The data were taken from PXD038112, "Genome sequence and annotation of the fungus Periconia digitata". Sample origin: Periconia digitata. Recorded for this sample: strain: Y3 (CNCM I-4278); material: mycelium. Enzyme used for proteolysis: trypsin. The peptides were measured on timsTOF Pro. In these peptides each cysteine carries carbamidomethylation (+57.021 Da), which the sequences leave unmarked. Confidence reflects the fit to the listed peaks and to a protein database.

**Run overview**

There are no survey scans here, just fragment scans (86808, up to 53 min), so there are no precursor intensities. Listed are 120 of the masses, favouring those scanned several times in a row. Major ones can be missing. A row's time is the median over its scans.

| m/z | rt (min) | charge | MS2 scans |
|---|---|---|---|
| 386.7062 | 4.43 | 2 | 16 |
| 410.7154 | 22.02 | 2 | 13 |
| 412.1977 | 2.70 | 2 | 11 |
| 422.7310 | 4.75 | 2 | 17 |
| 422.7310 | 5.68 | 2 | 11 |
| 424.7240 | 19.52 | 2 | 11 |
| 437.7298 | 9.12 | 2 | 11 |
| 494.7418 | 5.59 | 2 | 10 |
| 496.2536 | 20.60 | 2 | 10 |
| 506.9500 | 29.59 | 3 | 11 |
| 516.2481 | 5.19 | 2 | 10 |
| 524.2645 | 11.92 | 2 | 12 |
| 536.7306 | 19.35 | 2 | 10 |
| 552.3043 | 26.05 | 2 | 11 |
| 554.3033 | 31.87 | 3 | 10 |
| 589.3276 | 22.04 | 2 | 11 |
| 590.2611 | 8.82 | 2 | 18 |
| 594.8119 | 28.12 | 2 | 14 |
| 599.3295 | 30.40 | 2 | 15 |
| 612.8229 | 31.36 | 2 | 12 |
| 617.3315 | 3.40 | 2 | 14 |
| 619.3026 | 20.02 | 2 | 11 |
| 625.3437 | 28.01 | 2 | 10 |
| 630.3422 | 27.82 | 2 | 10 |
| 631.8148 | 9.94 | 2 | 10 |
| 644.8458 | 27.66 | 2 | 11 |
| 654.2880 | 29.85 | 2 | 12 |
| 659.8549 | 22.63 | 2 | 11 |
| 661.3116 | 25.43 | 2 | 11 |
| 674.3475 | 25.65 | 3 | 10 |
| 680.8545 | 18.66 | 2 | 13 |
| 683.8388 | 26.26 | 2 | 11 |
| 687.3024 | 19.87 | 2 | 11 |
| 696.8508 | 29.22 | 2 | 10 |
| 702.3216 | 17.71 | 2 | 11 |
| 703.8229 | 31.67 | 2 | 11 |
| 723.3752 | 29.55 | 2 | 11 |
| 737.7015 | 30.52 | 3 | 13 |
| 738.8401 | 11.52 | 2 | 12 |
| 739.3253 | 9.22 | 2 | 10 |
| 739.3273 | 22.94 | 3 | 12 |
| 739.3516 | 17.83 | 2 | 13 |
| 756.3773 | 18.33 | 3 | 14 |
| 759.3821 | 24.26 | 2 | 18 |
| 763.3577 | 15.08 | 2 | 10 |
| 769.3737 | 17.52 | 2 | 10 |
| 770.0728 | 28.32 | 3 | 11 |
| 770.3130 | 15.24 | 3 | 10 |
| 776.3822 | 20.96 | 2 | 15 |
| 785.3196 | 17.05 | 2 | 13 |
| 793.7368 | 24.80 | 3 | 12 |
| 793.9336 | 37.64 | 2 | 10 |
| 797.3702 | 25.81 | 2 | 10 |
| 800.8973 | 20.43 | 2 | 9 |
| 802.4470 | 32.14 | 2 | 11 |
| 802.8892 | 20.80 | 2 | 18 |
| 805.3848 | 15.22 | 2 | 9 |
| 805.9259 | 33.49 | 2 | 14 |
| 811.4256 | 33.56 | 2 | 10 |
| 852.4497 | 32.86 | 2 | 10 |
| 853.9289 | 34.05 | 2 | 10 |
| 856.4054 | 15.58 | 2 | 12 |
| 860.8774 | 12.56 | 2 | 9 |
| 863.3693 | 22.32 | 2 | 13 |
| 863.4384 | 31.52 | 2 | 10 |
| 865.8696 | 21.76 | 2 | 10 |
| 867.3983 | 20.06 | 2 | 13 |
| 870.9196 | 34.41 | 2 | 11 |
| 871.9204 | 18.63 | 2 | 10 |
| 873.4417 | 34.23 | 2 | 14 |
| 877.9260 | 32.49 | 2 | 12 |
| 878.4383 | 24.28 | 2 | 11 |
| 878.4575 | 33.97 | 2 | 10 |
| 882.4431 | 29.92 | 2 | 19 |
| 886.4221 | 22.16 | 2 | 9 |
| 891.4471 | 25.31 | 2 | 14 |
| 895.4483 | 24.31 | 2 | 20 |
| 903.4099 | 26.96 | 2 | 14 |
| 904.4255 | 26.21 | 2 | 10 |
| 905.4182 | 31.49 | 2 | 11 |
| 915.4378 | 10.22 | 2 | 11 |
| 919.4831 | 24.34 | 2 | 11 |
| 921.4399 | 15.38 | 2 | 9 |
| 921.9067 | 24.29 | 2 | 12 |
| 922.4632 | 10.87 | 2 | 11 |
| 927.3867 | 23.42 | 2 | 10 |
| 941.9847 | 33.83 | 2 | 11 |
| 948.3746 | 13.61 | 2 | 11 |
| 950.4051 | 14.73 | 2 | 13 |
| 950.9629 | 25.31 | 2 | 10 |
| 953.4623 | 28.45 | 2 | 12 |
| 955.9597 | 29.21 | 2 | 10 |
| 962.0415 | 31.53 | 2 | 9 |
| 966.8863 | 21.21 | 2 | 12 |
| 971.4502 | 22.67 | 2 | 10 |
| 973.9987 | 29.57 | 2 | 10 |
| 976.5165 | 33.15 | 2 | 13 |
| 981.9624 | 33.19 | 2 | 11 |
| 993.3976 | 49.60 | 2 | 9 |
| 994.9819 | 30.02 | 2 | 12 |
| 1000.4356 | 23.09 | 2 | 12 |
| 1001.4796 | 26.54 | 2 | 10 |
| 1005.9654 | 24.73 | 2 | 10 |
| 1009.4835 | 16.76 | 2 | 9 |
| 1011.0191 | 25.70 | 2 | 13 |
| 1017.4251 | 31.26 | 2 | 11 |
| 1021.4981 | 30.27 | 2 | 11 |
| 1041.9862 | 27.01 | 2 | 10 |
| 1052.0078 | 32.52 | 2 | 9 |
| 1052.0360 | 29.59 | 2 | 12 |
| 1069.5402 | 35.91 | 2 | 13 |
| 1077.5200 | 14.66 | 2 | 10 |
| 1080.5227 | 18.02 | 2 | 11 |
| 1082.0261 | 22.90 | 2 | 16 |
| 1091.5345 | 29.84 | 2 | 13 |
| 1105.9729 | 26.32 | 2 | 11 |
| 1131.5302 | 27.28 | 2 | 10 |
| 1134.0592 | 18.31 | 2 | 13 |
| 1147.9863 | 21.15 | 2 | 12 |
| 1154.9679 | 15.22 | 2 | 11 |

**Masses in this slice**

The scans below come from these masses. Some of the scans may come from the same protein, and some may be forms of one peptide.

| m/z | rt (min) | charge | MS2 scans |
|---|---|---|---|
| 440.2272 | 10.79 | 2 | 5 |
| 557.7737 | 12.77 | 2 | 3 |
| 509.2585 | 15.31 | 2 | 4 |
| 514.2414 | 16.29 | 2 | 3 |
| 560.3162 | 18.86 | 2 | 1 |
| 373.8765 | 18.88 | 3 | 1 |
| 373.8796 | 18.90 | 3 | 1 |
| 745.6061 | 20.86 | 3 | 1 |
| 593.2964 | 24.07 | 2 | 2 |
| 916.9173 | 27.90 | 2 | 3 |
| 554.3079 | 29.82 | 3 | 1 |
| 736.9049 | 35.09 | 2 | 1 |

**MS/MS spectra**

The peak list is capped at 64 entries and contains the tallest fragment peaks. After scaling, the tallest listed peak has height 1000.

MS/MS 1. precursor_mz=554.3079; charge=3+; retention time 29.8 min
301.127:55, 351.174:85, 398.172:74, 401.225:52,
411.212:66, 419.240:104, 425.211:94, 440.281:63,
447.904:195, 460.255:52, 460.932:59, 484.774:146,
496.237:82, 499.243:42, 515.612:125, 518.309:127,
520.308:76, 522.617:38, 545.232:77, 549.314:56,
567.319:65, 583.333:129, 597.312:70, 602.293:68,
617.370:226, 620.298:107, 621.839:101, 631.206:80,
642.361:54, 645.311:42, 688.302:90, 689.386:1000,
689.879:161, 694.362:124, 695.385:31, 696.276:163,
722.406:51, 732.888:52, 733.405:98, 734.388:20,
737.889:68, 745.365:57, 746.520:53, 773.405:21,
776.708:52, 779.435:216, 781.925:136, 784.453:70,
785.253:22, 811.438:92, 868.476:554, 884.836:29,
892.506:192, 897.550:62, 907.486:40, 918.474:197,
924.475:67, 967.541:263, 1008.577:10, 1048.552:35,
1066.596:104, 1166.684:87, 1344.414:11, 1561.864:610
Matched peaks:
419.240	y3 +PFR
518.309	y4 +V
617.370	y5 +V
868.476	y8 +GGH
967.541	y9 +V
1066.596	y10 +V
689.386	y13^2+ +PDV
732.888	y14^2+ +S
1561.864	y15 +P
496.237	b5
907.486	b10
621.839	b13^2+ +HVV
401.225	y3-H2O
351.174	int VGGH
Match: VPSPDVVVGGHVVPFR
Certainty: 0.99
Protein: Peptidase M20 dimerisation domain-containing protein (PDIGIT_LOCUS9083, A0A9W4UHW3)

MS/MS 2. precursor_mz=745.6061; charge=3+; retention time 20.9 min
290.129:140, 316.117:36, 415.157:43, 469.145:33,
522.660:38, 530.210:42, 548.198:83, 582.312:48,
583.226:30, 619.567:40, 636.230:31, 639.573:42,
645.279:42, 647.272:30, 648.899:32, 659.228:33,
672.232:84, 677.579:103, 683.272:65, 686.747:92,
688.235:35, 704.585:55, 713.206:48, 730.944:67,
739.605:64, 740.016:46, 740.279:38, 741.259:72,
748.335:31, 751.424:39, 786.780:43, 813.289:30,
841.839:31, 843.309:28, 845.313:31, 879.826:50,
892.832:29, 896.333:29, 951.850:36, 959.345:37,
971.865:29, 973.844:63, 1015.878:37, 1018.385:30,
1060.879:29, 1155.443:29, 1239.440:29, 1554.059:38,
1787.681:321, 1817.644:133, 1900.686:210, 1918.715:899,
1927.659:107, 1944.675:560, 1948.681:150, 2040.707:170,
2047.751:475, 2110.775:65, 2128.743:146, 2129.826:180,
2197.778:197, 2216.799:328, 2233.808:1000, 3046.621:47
Matched peaks: none
Match: none found

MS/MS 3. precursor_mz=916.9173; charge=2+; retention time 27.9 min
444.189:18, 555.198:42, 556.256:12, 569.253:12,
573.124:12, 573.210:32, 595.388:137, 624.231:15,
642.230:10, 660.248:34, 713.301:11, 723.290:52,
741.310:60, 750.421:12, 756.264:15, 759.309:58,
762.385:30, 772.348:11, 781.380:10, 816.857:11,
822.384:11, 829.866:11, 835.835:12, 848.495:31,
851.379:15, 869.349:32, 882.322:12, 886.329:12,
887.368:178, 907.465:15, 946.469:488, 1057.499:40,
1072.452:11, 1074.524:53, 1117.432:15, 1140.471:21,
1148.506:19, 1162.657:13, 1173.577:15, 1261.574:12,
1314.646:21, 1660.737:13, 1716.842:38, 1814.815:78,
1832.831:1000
Matched peaks:
595.388	y5
762.385	y6 +S[Phospho]
946.469	y8 +PS
1074.524	y9 +Q
573.210	b5
660.248	b6 +S
759.309	b7 +V
887.368	b8 +Q
848.495	y8-H3PO4
1057.499	y9-NH3
1162.657	y11-H3PO4
555.198	b5-H2O
642.230	b6-H2O
869.349	b8-H2O
1140.471	b11-H3PO4
1832.831	precursor
Match: EAQDESVQPSS[Phospho]PPLIR
Certainty: 0.90
Protein: Uncharacterized protein (PDIGIT_LOCUS6101, A0A9W4XLM6)

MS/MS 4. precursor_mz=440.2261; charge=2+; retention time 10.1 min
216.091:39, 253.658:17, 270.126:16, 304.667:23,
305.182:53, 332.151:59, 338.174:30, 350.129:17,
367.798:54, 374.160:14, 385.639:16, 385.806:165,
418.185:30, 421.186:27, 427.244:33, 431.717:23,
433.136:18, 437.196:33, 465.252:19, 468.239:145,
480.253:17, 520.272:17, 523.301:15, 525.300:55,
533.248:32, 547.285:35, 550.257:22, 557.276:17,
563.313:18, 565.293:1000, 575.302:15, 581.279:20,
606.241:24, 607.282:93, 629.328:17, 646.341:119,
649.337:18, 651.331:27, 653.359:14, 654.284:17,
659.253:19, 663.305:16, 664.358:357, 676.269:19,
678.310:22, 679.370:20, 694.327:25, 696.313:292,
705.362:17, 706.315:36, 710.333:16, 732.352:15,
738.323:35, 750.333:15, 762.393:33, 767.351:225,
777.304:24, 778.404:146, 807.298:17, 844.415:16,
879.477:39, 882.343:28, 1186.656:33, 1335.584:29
Matched peaks:
305.182	y3 +ASK
468.239	y4 +Y
565.293	y5 +P
664.358	y6 +V
778.404	y7 +N
547.285	y5-H2O
646.341	y6-H2O
557.276	b5-H2O
431.717	precursor-NH3^2+
Match: TNVPYASK
Certainty: 0.95
Protein: Peptidase M20 dimerisation domain-containing protein (PDIGIT_LOCUS9083, A0A9W4UHW3)

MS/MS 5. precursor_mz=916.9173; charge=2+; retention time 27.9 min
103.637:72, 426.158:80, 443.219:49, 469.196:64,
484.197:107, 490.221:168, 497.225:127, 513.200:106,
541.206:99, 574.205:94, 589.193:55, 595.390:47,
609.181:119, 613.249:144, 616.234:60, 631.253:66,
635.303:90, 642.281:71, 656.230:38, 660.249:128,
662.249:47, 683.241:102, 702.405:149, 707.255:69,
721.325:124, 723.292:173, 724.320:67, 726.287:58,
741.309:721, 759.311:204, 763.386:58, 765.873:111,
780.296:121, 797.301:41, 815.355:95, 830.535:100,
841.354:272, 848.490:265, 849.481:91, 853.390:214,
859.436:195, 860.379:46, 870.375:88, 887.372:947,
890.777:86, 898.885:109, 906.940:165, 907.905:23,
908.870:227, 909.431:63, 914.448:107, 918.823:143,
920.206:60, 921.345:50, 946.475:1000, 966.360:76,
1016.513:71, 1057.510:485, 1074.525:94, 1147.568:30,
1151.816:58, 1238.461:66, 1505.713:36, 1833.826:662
Matched peaks:
595.390	y5
946.475	y8 +PSS[Phospho]
1074.525	y9 +Q
660.249	b6
759.311	b7 +V
887.372	b8 +Q
1238.461	b11 +PSS[Phospho]
848.490	y8-H3PO4
1057.510	y9-NH3
426.158	b4-H2O
741.309	b7-H2O
907.905	precursor-H2O^2+
Match: EAQDESVQPSS[Phospho]PPLIR
Certainty: 0.30
Alternative assignments: EAQDESVQPS[Phospho]SPPLIR - 0.10; anything else - 0.60
The fragments leave the site open.
Protein: Uncharacterized protein (PDIGIT_LOCUS6101, A0A9W4XLM6), if the peptide is right

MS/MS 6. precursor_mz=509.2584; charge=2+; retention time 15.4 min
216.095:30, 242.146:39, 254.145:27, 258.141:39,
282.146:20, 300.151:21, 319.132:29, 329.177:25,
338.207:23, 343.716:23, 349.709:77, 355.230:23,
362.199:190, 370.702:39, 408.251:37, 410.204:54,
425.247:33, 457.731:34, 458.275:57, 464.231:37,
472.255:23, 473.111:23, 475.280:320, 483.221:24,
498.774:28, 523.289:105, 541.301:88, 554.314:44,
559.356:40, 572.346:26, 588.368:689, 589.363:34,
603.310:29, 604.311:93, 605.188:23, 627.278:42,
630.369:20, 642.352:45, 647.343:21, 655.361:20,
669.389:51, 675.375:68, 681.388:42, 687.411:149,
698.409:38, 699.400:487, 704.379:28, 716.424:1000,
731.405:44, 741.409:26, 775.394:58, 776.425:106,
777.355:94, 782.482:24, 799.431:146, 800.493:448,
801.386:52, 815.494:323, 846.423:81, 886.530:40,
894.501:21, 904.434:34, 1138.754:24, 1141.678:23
Matched peaks: none
Match: no confident match
Seems to contain ions of: EAVQIISQK, 2+, precursor 508.29. Ions: b5 541.301, y5 588.368, b7 741.409, y7 815.494, y8 886.530

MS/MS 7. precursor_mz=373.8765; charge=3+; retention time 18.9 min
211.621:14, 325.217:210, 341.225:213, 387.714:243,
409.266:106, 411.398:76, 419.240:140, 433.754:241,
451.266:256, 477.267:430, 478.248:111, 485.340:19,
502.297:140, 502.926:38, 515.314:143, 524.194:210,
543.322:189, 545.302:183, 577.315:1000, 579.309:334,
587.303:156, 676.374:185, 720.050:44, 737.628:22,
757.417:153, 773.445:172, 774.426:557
Matched peaks:
419.240	y3 +MLR
577.315	y5 +TG
676.374	y6 +V
773.445	y7 +P
451.266	y8^2+ +K
543.322	b5
Match: AFKPVTGMLR
Certainty: 0.98
Protein: Cytochrome c oxidase subunit 9, mitochondrial (PDIGIT_LOCUS6750, A0A9W4UEU0)

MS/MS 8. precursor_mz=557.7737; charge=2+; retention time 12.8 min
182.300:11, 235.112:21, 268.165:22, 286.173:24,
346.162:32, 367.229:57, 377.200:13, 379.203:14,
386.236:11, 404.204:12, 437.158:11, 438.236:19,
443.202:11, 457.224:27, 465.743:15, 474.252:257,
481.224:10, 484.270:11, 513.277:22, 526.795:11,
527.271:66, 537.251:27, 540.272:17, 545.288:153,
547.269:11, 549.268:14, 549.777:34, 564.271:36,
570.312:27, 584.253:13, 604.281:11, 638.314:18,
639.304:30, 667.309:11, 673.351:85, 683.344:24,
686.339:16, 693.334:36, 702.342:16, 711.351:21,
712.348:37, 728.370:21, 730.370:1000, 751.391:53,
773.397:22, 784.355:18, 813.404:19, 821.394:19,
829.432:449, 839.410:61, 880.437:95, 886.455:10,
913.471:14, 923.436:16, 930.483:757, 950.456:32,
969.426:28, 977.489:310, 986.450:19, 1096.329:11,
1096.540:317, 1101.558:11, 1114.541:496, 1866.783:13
Matched peaks:
638.314	y5
751.391	y6 +L
880.437	y7 +E
977.489	y8 +P
564.271	b5
711.351	b6 +F
839.410	b7 +Q
693.334	b6-H2O
821.394	b7-H2O
683.344	a6
549.268	precursor-NH3^2+
1114.541	precursor
Match: HPELSFQEK
Certainty: 0.90
Protein: Peptidase M20 dimerisation domain-containing protein (PDIGIT_LOCUS9083, A0A9W4UHW3)
Looks chimeric with: AITVGQAPTEK, 2+, precursor 557.80. Ions: b3 286.173, y3 377.200, y4 474.252, y5 545.288, y6 673.351, y7 730.370, y8 829.432, y9 930.483

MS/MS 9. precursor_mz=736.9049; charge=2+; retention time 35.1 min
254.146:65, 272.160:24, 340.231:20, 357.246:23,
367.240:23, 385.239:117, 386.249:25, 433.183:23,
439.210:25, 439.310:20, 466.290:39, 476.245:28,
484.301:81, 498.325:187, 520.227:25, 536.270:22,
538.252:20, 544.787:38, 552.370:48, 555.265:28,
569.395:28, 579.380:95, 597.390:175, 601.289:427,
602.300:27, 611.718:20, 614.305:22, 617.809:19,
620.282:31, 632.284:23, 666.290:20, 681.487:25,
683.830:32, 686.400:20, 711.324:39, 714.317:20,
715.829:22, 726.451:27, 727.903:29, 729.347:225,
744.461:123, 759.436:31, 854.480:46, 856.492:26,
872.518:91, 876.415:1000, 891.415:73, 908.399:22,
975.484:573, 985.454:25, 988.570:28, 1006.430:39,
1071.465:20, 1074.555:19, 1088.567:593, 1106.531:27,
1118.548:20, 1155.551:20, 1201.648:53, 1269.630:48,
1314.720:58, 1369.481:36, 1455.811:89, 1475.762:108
Matched peaks:
601.289	y5
729.347	y6 +Q
876.415	y7 +F
975.484	y8 +V
1088.567	y9 +L
544.787	y9^2+
1201.648	y10 +I
272.160	b3 +GTL
385.239	b4 +I
498.325	b5 +L
597.390	b6 +V
744.461	b7 +F
872.518	b8 +Q
536.270	y9-NH3^2+
254.146	b3-H2O
579.380	b6-H2O
726.451	b7-H2O
357.246	a4
569.395	a6
727.903	precursor-H2O^2+
Match: GTLILVFQPAEER
Certainty: 0.99
Protein: Peptidase M20 dimerisation domain-containing protein (PDIGIT_LOCUS9083, A0A9W4UHW3)

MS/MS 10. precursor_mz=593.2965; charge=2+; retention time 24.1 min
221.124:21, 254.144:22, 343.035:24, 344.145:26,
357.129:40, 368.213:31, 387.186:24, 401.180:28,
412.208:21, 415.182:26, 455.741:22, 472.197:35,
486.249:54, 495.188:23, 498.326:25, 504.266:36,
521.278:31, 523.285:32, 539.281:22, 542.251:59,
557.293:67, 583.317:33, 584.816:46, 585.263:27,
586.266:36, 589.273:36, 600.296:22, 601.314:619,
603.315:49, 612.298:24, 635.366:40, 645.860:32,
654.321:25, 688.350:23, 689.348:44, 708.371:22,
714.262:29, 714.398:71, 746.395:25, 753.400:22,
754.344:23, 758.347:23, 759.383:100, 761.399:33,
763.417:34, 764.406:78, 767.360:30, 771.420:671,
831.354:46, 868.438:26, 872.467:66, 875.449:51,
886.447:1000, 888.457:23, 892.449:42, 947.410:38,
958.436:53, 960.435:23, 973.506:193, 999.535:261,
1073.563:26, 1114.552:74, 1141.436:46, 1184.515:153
Matched peaks:
504.266	y4
601.314	y5 +P
714.398	y6 +L
771.420	y7 +G
886.447	y8 +D
999.535	y9 +I
1114.552	y10 +D
415.182	b4
472.197	b5 +G
387.186	y3-H2O
486.249	y4-H2O
583.317	y5-H2O
753.400	y7-H2O
868.438	y8-H2O
892.449	b9-H2O
344.145	int DID
Match: ADIDGLPVEEK
Certainty: 0.99
Protein: Peptidase M20 dimerisation domain-containing protein (PDIGIT_LOCUS9083, A0A9W4UHW3)

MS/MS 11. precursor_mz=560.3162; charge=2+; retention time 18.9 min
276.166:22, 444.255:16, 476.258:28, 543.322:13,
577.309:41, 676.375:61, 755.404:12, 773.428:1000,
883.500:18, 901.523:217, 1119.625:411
The same neutral mass as scan 7, in a different charge state and at about the same time. Shared peaks include scan 7's b5, y5, y6 and y7.
Matched peaks:
476.258	y4
577.309	y5 +T
676.375	y6 +V
773.428	y7 +P
901.523	y8 +K
444.255	b4
543.322	b5 +V
755.404	y7-H2O
883.500	y8-H2O
1119.625	precursor
276.166	int FK
Match: AFKPVTGMLR
Certainty: 0.99
Protein: Cytochrome c oxidase subunit 9, mitochondrial (PDIGIT_LOCUS6750, A0A9W4UEU0)

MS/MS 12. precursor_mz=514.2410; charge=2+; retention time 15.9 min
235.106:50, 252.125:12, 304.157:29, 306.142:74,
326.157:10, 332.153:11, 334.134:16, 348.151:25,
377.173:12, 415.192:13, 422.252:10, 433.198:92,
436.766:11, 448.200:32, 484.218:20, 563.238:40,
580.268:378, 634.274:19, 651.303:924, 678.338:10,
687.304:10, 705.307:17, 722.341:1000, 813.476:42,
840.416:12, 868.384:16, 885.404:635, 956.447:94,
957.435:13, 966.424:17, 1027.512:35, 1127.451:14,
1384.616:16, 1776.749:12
Matched peaks:
304.157	y2 +ER
433.198	y3 +E
580.268	y4 +F
651.303	y5 +A
326.157	y5^2+
722.341	y6 +A
885.404	y7 +Y
956.447	y8 +A
306.142	b3 +AAY
377.173	b4 +A
415.192	y3-H2O
563.238	y4-NH3
634.274	y5-NH3
705.307	y6-NH3
868.384	y7-NH3
235.106	int AY
348.151	int AFE
Match: AAYAAFEER
Certainty: 0.99
Protein: DUF1014-domain-containing protein (PDIGIT_LOCUS3653, A0A9W4U714)

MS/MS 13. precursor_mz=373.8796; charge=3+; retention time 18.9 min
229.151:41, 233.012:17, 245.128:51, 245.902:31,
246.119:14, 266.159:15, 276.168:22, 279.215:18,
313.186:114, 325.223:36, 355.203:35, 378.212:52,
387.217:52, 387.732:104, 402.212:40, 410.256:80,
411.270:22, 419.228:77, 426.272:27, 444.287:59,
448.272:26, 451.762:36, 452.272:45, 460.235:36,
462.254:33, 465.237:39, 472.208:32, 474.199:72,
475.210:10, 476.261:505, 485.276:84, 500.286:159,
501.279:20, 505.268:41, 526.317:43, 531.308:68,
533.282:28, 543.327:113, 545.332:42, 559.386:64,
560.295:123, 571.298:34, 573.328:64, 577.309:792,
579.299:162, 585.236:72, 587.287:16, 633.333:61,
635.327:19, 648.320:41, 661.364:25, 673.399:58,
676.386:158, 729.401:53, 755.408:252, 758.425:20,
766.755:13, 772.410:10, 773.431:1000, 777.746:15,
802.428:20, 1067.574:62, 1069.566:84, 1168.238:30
Same neutral mass as scan 11, at another charge and at about the same time. The peaks in common include that scan's b5, y4, y5, y6 and y7.
Matched peaks:
476.261	y4
577.309	y5 +T
676.386	y6 +V
773.431	y7 +P
387.217	y7^2+
543.327	b5
402.212	y3-NH3
378.212	y7-H2O^2+
276.168	int FK
325.223	int KPV
426.272	int KPVT
Match: AFKPVTGMLR
Certainty: 0.90
Protein: Cytochrome c oxidase subunit 9, mitochondrial (PDIGIT_LOCUS6750, A0A9W4UEU0)

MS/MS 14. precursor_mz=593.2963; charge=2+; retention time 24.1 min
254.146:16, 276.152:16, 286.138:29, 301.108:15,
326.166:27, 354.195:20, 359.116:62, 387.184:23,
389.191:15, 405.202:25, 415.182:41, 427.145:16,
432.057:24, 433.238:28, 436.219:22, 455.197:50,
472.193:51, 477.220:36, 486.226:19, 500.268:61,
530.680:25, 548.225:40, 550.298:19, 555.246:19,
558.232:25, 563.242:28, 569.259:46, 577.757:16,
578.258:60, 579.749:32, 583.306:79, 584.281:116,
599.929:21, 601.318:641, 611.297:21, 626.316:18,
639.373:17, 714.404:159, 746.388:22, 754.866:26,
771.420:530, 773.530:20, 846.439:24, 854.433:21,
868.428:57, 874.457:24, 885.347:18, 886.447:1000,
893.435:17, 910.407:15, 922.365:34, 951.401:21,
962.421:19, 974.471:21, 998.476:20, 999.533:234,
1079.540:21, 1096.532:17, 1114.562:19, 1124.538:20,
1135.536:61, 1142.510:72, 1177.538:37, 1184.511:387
The same precursor as scan 10 and at about the same time. Recurring here: scan 10's b4, y5, y6, y7, y8, y9 and y10.
Matched peaks:
276.152	y2 +EK
405.202	y3 +E
601.318	y5 +PV
714.404	y6 +L
771.420	y7 +G
886.447	y8 +D
999.533	y9 +I
500.268	y9^2+
1114.562	y10 +D
415.182	b4
387.184	y3-H2O
583.306	y5-H2O
584.281	y5-NH3
868.428	y8-H2O
1096.532	y10-H2O
286.138	int IDG
Match: ADIDGLPVEEK
Certainty: 0.99
Protein: Peptidase M20 dimerisation domain-containing protein (PDIGIT_LOCUS9083, A0A9W4UHW3)

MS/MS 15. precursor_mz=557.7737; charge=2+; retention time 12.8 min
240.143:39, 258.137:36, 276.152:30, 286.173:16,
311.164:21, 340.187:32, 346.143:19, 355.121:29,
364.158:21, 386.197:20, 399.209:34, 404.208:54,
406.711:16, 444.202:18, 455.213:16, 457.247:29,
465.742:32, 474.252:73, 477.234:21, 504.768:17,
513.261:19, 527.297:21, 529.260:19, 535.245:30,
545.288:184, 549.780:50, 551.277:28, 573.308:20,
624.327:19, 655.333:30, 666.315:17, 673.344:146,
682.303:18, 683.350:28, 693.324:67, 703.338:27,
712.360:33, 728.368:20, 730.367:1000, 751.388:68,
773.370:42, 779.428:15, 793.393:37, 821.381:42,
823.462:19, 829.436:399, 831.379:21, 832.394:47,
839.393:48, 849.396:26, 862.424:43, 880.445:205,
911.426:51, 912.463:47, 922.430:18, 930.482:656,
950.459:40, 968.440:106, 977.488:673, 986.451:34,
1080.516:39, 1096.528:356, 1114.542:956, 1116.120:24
The same precursor as scan 8 and at about the same time. Recurring here: scan 8's b7, y6, y7 and y8.
Matched peaks:
276.152	y2 +EK
404.208	y3 +Q
551.277	y4 +F
751.388	y6 +LS
880.445	y7 +E
977.488	y8 +P
364.158	b3 +HPE
477.234	b4 +L
839.393	b7 +SFQ
968.440	b8 +E
386.197	y3-H2O
862.424	y7-H2O
346.143	b3-H2O
693.324	b6-H2O
821.381	b7-H2O
1114.542	precursor
Match: HPELSFQEK
Certainty: 0.99
Protein: Peptidase M20 dimerisation domain-containing protein (PDIGIT_LOCUS9083, A0A9W4UHW3)
Looks chimeric with: AITVGQAPTEK, 2+, precursor 557.80. Ions: b3 286.173, y4 474.252, y5 545.288, y6 673.344, y7 730.367, y8 829.436, y9 930.482

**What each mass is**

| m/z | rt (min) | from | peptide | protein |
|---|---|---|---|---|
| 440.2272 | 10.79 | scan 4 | TNVPYASK | Peptidase M20 dimerisation domain-containing protein (A0A9W4UHW3) |
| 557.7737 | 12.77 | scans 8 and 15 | HPELSFQEK | Peptidase M20 dimerisation domain-containing protein (A0A9W4UHW3) |
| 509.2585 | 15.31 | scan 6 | unassigned | - |
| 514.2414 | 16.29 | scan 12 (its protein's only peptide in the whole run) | AAYAAFEER | DUF1014-domain-containing protein (A0A9W4U714) (rests on one peptide) |
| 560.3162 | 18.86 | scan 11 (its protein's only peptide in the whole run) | AFKPVTGMLR | Cytochrome c oxidase subunit 9, mitochondrial (A0A9W4UEU0) (rests on one peptide) |
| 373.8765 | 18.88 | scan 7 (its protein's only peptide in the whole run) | AFKPVTGMLR | Cytochrome c oxidase subunit 9, mitochondrial (A0A9W4UEU0) (rests on one peptide) |
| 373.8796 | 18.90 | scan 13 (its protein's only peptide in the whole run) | AFKPVTGMLR | Cytochrome c oxidase subunit 9, mitochondrial (A0A9W4UEU0) (rests on one peptide) |
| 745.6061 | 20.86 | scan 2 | unassigned | - |
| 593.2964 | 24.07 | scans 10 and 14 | ADIDGLPVEEK | Peptidase M20 dimerisation domain-containing protein (A0A9W4UHW3) |
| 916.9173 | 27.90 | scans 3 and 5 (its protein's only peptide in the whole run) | EAQDESVQPSS[Phospho]PPLIR | Uncharacterized protein (A0A9W4XLM6) (rests on one peptide) |
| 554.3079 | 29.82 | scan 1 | VPSPDVVVGGHVVPFR | Peptidase M20 dimerisation domain-containing protein (A0A9W4UHW3) |
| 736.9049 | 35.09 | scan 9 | GTLILVFQPAEER | Peptidase M20 dimerisation domain-containing protein (A0A9W4UHW3) |

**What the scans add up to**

- Scans 1, 4, 8, 9, 10, 14 and 15: 5 peptides of Peptidase M20 dimerisation domain-containing protein (PDIGIT_LOCUS9083, A0A9W4UHW3). These scans cover residues 30-38, 81-99, 142-154 and 170-185 of its 425 residues.